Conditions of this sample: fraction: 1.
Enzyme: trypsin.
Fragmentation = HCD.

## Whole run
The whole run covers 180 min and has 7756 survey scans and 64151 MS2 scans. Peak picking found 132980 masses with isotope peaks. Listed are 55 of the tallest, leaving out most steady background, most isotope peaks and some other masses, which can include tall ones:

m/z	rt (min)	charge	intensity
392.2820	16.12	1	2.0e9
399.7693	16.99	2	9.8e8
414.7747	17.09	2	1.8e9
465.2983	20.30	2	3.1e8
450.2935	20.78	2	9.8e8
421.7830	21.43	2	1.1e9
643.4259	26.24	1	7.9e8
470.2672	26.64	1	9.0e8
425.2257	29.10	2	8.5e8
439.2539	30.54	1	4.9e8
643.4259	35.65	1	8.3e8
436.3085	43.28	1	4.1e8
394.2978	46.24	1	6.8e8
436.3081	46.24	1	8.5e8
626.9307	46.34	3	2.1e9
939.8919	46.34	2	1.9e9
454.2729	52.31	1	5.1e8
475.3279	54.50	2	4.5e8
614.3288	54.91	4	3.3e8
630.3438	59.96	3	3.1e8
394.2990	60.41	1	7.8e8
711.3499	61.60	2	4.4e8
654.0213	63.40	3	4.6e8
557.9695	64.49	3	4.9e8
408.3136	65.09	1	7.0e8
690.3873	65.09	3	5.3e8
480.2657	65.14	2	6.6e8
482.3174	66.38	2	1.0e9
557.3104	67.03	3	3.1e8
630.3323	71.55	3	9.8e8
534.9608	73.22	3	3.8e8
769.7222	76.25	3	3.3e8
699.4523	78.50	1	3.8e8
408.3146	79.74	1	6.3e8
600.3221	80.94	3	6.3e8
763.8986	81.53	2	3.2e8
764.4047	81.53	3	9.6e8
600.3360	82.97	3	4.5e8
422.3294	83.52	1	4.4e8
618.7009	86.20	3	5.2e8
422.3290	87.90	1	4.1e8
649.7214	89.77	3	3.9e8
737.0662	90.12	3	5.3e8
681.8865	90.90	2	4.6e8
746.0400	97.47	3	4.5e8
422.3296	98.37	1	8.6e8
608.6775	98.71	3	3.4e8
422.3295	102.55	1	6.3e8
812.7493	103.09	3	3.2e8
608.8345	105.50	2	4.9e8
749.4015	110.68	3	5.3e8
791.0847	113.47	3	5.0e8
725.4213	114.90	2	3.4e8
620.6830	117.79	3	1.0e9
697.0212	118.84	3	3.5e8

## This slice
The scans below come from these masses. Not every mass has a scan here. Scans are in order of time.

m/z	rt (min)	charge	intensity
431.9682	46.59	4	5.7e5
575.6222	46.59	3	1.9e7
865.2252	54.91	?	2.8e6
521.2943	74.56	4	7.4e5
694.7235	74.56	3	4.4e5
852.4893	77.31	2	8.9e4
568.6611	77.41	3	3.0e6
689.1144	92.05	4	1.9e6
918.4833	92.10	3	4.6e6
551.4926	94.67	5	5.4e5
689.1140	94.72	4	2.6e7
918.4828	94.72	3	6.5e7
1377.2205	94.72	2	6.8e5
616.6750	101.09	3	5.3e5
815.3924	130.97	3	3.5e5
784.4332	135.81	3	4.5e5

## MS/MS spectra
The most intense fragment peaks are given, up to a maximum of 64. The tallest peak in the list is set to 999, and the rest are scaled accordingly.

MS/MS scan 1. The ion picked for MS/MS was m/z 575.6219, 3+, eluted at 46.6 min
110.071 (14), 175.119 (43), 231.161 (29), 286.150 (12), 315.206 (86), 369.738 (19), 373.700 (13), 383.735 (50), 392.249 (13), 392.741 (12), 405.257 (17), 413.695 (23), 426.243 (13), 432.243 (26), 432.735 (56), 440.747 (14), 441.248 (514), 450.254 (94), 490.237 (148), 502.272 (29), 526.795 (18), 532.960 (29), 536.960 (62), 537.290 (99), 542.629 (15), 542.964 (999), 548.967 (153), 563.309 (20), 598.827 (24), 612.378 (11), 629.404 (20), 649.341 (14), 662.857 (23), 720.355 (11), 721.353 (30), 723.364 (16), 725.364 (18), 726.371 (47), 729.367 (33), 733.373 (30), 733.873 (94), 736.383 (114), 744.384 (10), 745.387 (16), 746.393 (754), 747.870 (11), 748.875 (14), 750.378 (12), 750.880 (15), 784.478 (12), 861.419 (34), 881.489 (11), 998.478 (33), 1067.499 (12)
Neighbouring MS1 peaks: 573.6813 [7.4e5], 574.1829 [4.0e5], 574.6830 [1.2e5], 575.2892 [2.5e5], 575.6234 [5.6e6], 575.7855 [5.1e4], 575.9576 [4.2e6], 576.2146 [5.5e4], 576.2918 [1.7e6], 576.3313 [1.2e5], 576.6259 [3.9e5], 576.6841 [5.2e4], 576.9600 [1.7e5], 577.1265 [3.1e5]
Leading candidate: (+304.21)-RVS(+79.97)HDPFAQQR
Assignment confidence: high, 98%
Next best: n/a
Fragment annotation: y1 (175.119); y4 (502.272); y5 (649.341); y6 (746.393); y6^2+ (373.700); y7 (861.419); y8 (998.478); b1^2+ (231.161); b5^2+ (490.237); y2-NH3 (286.150); y6-NH3 (729.367); y9-H3PO4 (1067.499); b3-H3PO4 (629.404); b3-H3PO4^2+ (315.206); b4-H3PO4^2+ (383.735); b5-H3PO4 (881.489); b5-H3PO4^2+ (441.248); b7-H3PO4^2+ (563.309); b8-H3PO4^2+ (598.827); b9-H3PO4^2+ (662.857); prec-H3PO4^3+ (542.964); Imm-H (110.071)

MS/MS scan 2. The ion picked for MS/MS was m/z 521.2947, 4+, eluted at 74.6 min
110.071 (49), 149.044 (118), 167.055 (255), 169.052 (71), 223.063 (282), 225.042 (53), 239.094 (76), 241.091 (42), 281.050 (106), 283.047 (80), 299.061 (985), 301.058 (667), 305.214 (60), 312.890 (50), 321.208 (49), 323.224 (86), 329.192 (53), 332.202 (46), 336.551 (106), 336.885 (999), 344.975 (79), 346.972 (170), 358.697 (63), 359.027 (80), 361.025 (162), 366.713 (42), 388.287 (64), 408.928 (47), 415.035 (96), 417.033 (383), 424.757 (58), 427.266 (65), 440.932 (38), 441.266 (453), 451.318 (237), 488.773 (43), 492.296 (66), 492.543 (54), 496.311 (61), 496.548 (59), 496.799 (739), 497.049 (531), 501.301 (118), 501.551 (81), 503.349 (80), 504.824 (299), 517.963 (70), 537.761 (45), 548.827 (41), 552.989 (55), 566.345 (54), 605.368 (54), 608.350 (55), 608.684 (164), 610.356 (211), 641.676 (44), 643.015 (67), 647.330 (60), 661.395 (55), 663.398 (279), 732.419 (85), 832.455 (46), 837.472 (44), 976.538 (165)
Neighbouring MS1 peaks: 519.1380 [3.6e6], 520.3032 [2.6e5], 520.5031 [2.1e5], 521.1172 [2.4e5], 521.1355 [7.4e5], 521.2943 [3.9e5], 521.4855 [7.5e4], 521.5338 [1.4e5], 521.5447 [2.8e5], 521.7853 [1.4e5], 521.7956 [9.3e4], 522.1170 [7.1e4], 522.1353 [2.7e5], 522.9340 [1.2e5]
Leading candidate: (+304.21)-RK(+304.21)DPFS(+79.97)PDK(+304.21)
Assignment confidence: high, 98%
Next best: n/a
Fragment annotation: y1 (451.318); y2 (566.345); y3 (663.398); y3^2+ (332.202); y6^2+ (537.761); b3^2+ (504.824); b3^3+ (336.885); y4-H3PO4 (732.419); y4-H3PO4^2+ (366.713); y6-H3PO4 (976.538); y6-H3PO4^2+ (488.773); b3-NH3^2+ (496.311); b6-H3PO4^2+ (661.395); prec-H3PO4^4+ (496.799); tag ion (305.214); prec-H3PO4^4+ M+1 (497.049)

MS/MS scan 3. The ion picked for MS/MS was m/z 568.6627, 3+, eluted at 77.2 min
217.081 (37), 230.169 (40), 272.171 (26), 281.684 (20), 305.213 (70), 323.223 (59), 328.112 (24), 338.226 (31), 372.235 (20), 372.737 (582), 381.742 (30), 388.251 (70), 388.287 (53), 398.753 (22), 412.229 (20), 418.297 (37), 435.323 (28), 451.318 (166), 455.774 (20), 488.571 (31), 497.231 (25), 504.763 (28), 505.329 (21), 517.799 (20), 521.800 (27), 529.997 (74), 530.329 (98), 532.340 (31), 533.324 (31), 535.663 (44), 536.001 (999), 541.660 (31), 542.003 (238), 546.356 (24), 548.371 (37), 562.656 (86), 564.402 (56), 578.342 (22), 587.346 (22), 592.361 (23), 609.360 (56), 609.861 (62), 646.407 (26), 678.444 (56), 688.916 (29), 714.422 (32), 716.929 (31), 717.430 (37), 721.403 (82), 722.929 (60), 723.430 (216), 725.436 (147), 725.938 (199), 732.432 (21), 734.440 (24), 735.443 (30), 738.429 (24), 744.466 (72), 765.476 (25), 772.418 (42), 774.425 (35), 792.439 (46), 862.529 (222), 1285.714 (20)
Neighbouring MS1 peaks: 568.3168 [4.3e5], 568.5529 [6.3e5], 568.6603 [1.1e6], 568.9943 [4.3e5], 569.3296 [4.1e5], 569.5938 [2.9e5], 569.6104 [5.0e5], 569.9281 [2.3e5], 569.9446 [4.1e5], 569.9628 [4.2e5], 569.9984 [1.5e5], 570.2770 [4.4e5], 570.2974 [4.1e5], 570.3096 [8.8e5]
Leading candidate: (+304.21)-RTLS(+79.97)PSNLK(+304.21)
Assignment confidence: high, 99%
Next best: n/a
Fragment annotation: y1 (451.318); y2 (564.402); y3 (678.444); y4 (765.476); y5 (862.529); b2^2+ (281.684); b3^2+ (338.226); b4-H3PO4 (744.466); b4-H3PO4^2+ (372.737); b6-H2O^2+ (504.763); b7-H3PO4^2+ (521.800); b8-H3PO4^2+ (578.342); prec-H3PO4^3+ (536.001); prec-H2O^3+ (562.656); tag ion (305.213)

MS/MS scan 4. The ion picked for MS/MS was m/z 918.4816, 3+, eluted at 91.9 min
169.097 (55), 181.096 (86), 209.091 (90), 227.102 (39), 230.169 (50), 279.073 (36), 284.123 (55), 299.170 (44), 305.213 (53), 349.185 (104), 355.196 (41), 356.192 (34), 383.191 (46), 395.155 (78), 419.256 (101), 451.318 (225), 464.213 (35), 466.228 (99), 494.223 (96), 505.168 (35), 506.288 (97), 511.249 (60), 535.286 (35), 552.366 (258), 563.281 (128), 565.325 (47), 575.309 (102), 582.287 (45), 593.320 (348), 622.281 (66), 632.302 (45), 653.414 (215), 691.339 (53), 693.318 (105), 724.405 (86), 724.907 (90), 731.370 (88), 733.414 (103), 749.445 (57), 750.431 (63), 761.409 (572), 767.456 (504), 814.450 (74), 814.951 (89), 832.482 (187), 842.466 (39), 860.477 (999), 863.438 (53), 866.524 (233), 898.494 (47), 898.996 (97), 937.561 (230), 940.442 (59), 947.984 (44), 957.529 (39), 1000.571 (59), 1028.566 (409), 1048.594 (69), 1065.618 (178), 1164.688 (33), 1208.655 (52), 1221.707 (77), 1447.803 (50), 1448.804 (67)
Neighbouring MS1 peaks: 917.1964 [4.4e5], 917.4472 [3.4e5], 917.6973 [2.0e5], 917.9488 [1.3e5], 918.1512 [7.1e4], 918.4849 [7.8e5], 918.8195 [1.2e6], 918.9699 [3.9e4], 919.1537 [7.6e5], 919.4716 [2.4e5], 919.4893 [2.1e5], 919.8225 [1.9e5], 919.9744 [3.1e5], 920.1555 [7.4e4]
Leading candidate: (+304.21)-NSSPAVPAPT(+79.97)PEGVQAVNTTK(+304.21)
Assignment confidence: high, 99%
Next best: n/a
Fragment annotation: y1 (451.318); y2 (552.366); y3 (653.414); y4 (767.456); y5 (866.524); y6 (937.561); y7 (1065.618); y8 (1164.688); y9 (1221.707); y11 (1447.803); y11^2+ (724.405); y13^2+ (863.438); b1 (419.256); b2 (506.288); b3 (593.320); b5 (761.409); b6 (860.477); b7 (957.529); b8 (1028.566); y4-H2O (749.445); y4-NH3 (750.431); y7-NH3 (1048.594); y13-H3PO4^2+ (814.450); y15-H3PO4^2+ (898.494); b3-H2O (575.309); b6-H2O (842.466); b10-H3PO4 (1208.655); a3 (565.325); a5 (733.414); a6 (832.482); a8 (1000.571); internal PA (169.097); internal PE-H2O (209.091); internal PE (227.102); internal PT(+79.97) (279.073); internal PEG (284.123); internal VQA (299.170); internal SPAV (355.196); internal GVQA (356.192); internal PEGV (383.191); internal PT(+79.97)PE (505.168); internal PEGVQ (511.249); internal PEGVQA (582.287); tag ion (305.213); y11^2+ M+1 (724.907); y13-H3PO4^2+ M+1 (814.951); y15-H3PO4^2+ M+1 (898.996); y11 M+1 (1448.804)

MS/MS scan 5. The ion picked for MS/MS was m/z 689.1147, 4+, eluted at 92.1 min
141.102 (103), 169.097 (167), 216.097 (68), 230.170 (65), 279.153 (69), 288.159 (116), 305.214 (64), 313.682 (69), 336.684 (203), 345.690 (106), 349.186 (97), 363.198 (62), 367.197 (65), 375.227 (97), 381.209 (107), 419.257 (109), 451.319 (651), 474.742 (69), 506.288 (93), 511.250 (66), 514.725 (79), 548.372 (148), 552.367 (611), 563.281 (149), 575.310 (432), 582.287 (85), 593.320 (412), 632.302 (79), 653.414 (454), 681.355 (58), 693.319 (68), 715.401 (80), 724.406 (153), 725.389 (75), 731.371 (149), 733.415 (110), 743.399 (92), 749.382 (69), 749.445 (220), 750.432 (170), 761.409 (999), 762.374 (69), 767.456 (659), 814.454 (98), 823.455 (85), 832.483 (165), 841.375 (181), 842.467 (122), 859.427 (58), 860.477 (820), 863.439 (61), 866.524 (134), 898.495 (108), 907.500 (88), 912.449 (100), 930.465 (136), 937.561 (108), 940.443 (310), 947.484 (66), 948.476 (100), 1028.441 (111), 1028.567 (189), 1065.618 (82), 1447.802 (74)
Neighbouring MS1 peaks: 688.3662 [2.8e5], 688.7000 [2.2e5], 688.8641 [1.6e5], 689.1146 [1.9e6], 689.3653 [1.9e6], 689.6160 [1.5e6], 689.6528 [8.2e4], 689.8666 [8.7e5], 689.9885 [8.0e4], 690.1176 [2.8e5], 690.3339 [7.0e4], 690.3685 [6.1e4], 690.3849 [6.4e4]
The same neutral mass as scan 4, in a different charge state and at about the same time. Recurring here: scan 4's y3, y4, y5, y6, y7, y11, y11^2+ and y13^2+.
Leading candidate: (+304.21)-NSSPAVPAPT(+79.97)PEGVQAVNTTK(+304.21)
Assignment confidence: high, 99%
Next best: n/a
Fragment annotation: y1 (451.319); y2 (552.367); y3 (653.414); y4 (767.456); y5 (866.524); y6 (937.561); y7 (1065.618); y11 (1447.802); y11^2+ (724.406); y13^2+ (863.439); y15^2+ (947.484); b1 (419.257); b2 (506.288); b3 (593.320); b5 (761.409); b6 (860.477); b8 (1028.567); y4-H2O (749.445); y4-NH3 (750.432); y4-H2O^2+ (375.227); y11-H2O^2+ (715.401); y13-H3PO4^2+ (814.454); y15-H3PO4^2+ (898.495); b3-H2O (575.310); b5-H2O (743.399); b6-H2O (842.467); a5 (733.415); a6 (832.483); internal PA-CO (141.102); internal PA (169.097); internal NT (216.097); internal PEGVQ (511.250); internal PEGVQA (582.287); tag ion (305.214)

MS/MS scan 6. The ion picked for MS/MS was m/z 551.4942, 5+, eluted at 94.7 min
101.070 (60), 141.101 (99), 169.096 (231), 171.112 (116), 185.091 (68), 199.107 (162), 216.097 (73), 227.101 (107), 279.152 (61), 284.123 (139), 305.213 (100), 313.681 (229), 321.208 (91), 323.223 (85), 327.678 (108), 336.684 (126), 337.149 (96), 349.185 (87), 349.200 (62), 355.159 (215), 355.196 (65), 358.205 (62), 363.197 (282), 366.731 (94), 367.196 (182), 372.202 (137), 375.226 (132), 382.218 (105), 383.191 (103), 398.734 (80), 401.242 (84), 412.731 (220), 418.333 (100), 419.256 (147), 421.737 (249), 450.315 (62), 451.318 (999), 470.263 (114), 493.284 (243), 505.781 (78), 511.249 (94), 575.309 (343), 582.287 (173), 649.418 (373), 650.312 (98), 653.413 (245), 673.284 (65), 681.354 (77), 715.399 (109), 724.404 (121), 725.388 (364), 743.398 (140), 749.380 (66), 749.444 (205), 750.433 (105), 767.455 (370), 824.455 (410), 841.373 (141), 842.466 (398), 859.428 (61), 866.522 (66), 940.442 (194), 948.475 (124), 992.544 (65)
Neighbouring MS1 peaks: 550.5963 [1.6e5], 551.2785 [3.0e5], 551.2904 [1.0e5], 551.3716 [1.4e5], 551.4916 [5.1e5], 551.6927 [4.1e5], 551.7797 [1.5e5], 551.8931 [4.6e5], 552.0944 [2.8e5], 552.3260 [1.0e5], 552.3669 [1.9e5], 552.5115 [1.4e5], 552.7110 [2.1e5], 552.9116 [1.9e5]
The same neutral mass as scan 5, at another charge, but 3 min later. A modification may sit on another residue here, which would move the fragments between the two sites. The peaks in common include scan 5's b1, y1, y3, y4, y5 and y11^2+.
Leading candidate: (+304.21)-NSS(+79.97)PAVPAPTPEGVQAVNTTK(+304.21)
Assignment confidence: medium, 65%
Next best: (+304.21)-NS(+79.97)SPAVPAPTPEGVQAVNTTK(+304.21) (very low, 35%)
Positional isomers that this scan does not fully resolve.
Fragment annotation for the leading candidate: y1 (451.318); y3 (653.413); y4 (767.455); y5 (866.522); y11^2+ (724.404); y17^2+ (992.544); b1 (419.256); b3 (673.284); b5 (841.373); b6 (940.442); y4-H2O (749.444); y4-NH3 (750.433); y4-H2O^2+ (375.226); y11-H2O^2+ (715.399); b3-H3PO4 (575.309); b5-H3PO4 (743.398); b6-H3PO4 (842.466); internal PEG (284.123); internal PAPT (367.196); internal PEGV (383.191); internal PEGVQ (511.249); internal PEGVQA (582.287); Imm-Q (101.070); tag ion (305.213)

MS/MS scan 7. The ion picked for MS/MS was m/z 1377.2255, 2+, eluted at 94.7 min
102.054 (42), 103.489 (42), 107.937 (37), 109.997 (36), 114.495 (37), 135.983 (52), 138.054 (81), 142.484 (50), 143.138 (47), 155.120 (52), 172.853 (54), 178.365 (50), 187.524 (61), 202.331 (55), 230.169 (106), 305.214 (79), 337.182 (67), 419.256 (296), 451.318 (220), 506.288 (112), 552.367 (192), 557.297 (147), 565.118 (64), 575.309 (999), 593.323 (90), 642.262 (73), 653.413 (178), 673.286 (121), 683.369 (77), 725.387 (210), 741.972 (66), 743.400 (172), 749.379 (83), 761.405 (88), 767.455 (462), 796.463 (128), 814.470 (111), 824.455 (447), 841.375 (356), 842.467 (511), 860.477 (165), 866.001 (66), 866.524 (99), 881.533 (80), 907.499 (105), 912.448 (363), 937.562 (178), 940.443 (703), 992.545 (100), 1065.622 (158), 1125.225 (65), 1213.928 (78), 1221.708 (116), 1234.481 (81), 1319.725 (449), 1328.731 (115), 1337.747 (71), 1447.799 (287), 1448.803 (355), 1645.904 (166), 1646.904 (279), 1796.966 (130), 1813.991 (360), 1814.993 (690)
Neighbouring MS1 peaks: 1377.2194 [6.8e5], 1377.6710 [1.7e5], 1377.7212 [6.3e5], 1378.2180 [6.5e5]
The same neutral mass as scan 5, in a different charge state, but 3 min later. A modification may sit on another residue here, which would move the fragments between the two sites. Shared peaks include that scan's y1, y2, y3, y4, y5, y6, y7 and y11.
Leading candidate: (+304.21)-NSS(+79.97)PAVPAPTPEGVQAVNTTK(+304.21)
Assignment confidence: high, 98%
Next best: n/a
Fragment annotation: y1 (451.318); y2 (552.367); y3 (653.413); y4 (767.455); y5 (866.524); y6 (937.562); y7 (1065.622); y9 (1221.708); y11 (1447.799); y13 (1645.904); y15 (1813.991); y15^2+ (907.499); y17^2+ (992.545); b1 (419.256); b2 (506.288); b3 (673.286); b5 (841.375); b6 (940.443); y15-NH3 (1796.966); b3-H3PO4 (575.309); b5-H3PO4 (743.400); b6-H3PO4 (842.467); a6 (912.448); Imm-E (102.054); tag ion (305.214); y11 M+1 (1448.803); y13 M+1 (1646.904); y15 M+1 (1814.993)

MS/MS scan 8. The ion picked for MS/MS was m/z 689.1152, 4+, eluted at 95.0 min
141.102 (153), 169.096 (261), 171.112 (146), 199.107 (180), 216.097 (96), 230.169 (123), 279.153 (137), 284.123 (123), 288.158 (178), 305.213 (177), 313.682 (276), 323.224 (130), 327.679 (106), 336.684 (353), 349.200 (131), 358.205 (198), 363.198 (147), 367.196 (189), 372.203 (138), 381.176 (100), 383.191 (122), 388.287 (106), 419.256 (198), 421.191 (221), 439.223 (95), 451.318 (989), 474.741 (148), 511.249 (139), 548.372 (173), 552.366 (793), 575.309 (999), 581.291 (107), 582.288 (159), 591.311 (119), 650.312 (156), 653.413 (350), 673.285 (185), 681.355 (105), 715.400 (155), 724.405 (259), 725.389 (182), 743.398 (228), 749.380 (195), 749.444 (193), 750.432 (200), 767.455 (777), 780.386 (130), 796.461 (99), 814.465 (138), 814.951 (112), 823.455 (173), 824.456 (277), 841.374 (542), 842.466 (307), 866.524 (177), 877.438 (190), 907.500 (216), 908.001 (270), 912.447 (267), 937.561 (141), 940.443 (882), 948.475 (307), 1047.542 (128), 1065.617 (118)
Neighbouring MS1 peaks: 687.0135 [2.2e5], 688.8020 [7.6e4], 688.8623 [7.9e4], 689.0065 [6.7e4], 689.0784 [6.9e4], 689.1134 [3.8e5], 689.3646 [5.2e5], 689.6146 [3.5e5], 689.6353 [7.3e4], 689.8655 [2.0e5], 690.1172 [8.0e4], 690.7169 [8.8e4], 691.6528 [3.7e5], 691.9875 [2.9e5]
Leading candidate: (+304.21)-NSS(+79.97)PAVPAPTPEGVQAVNTTK(+304.21)
Assignment confidence: low, 50%
Next best: (+304.21)-NS(+79.97)SPAVPAPTPEGVQAVNTTK(+304.21) (low, 50%)
Positional isomers that this scan does not fully resolve.
Fragment annotation for the leading candidate: y1 (451.318); y2 (552.366); y3 (653.413); y4 (767.455); y5 (866.524); y6 (937.561); y7 (1065.617); y11^2+ (724.405); y13^2+ (823.455); y15^2+ (907.500); b1 (419.256); b3 (673.285); b5 (841.374); b6 (940.443); y4-H2O (749.444); y4-NH3 (750.432); y11-H2O^2+ (715.400); b3-H3PO4 (575.309); b5-H3PO4 (743.398); b6-H3PO4 (842.466); a6 (912.447); internal PA-CO (141.102); internal PA (169.096); internal AV (171.112); internal PT (199.107); internal NT (216.097); internal PEG (284.123); internal PAPT (367.196); internal PEGV (383.191); internal PEGVQ (511.249); internal PTPEGV (581.291); internal PEGVQA (582.288); tag ion (305.213); y15^2+ M+1 (908.001)

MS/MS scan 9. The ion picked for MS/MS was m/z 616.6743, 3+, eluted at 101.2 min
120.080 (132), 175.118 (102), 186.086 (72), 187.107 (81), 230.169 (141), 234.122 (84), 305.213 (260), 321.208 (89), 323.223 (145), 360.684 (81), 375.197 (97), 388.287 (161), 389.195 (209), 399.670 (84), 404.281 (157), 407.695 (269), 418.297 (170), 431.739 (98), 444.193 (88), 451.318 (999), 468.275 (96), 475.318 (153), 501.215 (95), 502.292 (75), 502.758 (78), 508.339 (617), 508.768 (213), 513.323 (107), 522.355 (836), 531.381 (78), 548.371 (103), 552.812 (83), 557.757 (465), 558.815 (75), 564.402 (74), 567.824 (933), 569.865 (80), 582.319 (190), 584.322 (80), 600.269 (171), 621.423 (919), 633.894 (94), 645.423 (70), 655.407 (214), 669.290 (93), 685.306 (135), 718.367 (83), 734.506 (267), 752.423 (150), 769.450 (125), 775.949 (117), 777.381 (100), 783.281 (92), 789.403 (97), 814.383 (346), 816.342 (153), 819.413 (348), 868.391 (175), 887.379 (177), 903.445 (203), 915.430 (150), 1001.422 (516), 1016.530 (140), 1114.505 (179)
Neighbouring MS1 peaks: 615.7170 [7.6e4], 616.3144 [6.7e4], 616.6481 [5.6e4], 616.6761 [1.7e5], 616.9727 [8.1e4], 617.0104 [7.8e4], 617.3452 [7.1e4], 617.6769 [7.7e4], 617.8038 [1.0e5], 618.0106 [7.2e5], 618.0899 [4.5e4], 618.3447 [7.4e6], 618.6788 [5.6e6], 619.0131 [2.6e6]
Leading candidate: (+304.21)-S(+79.97)GASEANLIVAK(+304.21)
Assignment confidence: fairly high, 95%
Next best: n/a
Fragment annotation: y1 (451.318); y2 (522.355); y3 (621.423); y4 (734.506); b3 (600.269); b5 (816.342); b6 (887.379); b7 (1001.422); b8 (1114.505); b3-H3PO4 (502.292); b4-H2O (669.290); b5-H3PO4 (718.367); b6-H3PO4 (789.403); b7-H3PO4 (903.445); b8-H3PO4 (1016.530); tag ion (305.213)

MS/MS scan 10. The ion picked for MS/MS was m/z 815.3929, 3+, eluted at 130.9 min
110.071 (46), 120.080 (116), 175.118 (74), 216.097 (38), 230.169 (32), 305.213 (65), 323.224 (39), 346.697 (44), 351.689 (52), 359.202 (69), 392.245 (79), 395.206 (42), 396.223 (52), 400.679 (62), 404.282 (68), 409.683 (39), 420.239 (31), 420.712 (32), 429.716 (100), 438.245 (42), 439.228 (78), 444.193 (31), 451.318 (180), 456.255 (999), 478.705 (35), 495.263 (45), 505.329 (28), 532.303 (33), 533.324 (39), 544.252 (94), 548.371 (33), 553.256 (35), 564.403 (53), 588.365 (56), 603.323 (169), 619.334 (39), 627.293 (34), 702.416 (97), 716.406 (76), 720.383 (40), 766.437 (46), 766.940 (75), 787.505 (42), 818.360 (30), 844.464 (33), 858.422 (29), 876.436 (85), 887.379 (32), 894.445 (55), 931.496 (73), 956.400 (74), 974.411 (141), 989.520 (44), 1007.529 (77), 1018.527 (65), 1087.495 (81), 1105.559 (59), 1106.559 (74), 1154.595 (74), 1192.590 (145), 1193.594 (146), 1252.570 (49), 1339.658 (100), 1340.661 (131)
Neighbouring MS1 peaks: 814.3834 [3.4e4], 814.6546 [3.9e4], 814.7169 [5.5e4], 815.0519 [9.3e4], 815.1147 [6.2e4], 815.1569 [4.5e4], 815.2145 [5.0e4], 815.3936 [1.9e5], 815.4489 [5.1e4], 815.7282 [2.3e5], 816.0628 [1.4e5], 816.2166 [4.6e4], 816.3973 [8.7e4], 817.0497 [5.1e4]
Leading candidate: (+304.21)-SAS(+79.97)STSSLFSSSSQLFPPSR
Assignment confidence: medium, 70%
Next best: (+304.21)-SASS(+79.97)TSSLFSSSSQLFPPSR (very low, 20%)
Positional isomers that this scan does not fully resolve.
Fragment annotation for the leading candidate: y1 (175.118); y3 (359.202); y4 (456.255); y5 (603.323); y6 (716.406); y7 (844.464); y8 (931.496); y9 (1018.527); y10 (1105.559); y11 (1192.590); y12 (1339.658); b1 (392.245); b5 (818.360); b9 (1252.570); y4-H2O (438.245); y4-NH3 (439.228); b3-H3PO4 (532.303); b4-H3PO4 (619.334); b5-H3PO4 (720.383); b6-H2O (887.379); b7-H3PO4 (894.445); b7-H2O (974.411); b8-H3PO4 (1007.529); b8-H2O (1087.495); b9-H3PO4 (1154.595); internal SQ (216.097); Imm-F (120.080); tag ion (305.213); y10 M+1 (1106.559); y11 M+1 (1193.594); y12 M+1 (1340.661)

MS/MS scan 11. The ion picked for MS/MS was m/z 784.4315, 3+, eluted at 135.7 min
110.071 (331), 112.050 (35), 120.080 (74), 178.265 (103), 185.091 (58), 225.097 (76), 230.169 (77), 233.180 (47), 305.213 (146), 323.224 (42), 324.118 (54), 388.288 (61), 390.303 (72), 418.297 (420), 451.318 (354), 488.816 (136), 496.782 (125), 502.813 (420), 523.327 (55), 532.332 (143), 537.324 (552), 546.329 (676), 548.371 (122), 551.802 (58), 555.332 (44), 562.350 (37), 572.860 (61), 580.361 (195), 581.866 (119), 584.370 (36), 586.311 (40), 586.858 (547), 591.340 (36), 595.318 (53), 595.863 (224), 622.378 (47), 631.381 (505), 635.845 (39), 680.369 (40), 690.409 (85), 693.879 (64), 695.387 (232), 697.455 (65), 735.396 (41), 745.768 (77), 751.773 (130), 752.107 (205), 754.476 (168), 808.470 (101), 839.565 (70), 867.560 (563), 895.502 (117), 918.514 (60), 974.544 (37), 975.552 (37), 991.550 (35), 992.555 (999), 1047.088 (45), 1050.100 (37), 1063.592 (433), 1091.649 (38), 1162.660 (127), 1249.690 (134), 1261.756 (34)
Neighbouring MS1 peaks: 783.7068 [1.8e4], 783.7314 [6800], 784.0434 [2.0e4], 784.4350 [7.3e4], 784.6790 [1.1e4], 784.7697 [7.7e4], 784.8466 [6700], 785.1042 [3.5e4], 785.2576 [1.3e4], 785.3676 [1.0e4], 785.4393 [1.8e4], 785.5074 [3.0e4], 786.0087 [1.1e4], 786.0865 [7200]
Leading candidate: (+304.21)-LPS(+79.97)LGLHSVAPSIDEK(+304.21)
Assignment confidence: fairly high, 90%
Next best: n/a
Fragment annotation: y1 (451.318); y2 (580.361); y3 (695.387); y4 (808.470); y5 (895.502); y6 (992.555); y6^2+ (496.782); y7 (1063.592); y8 (1162.660); y9 (1249.690); y10^2+ (693.879); b1 (418.297); b7^2+ (551.802); b8^2+ (595.318); b10^2+ (680.369); y2-H2O (562.350); y6-H2O (974.544); y15-H3PO4^2+ (918.514); b3-H3PO4 (584.370); b4-H3PO4 (697.455); b5-H3PO4 (754.476); b6-H3PO4 (867.560); b7-H3PO4^2+ (502.813); b8-H3PO4 (1091.649); b8-H3PO4^2+ (546.329); b8-H2O^2+ (586.311); b9-H3PO4^2+ (595.863); b9-H2O^2+ (635.845); b10-H3PO4 (1261.756); b10-H3PO4^2+ (631.381); a1 (390.303); prec-H3PO4^3+ (751.773); internal PS (185.091); internal HS (225.097); Imm-H (110.071); tag ion (305.213); prec-H3PO4^3+ M+1 (752.107); y6-H2O M+1 (975.552)

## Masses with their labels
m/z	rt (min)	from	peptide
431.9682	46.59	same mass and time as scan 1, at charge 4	(+304.21)-RVS(+79.97)HDPFAQQR
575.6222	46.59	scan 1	(+304.21)-RVS(+79.97)HDPFAQQR
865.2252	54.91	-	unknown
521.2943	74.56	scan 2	(+304.21)-RK(+304.21)DPFS(+79.97)PDK(+304.21)
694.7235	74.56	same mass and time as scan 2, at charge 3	(+304.21)-RK(+304.21)DPFS(+79.97)PDK(+304.21)
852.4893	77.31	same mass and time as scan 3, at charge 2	(+304.21)-RTLS(+79.97)PSNLK(+304.21)
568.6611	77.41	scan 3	(+304.21)-RTLS(+79.97)PSNLK(+304.21)
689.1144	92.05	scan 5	(+304.21)-NSSPAVPAPT(+79.97)PEGVQAVNTTK(+304.21)
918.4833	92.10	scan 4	(+304.21)-NSSPAVPAPT(+79.97)PEGVQAVNTTK(+304.21)
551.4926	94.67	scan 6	(+304.21)-NSS(+79.97)PAVPAPTPEGVQAVNTTK(+304.21) (site uncertain)
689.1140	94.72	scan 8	(+304.21)-NSS(+79.97)PAVPAPTPEGVQAVNTTK(+304.21) (site uncertain)
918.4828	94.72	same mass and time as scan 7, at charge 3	(+304.21)-NSS(+79.97)PAVPAPTPEGVQAVNTTK(+304.21)
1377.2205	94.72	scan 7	(+304.21)-NSS(+79.97)PAVPAPTPEGVQAVNTTK(+304.21)
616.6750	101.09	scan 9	(+304.21)-S(+79.97)GASEANLIVAK(+304.21)
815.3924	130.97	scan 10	(+304.21)-SAS(+79.97)STSSLFSSSSQLFPPSR (site uncertain)
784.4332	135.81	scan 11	(+304.21)-LPS(+79.97)LGLHSVAPSIDEK(+304.21)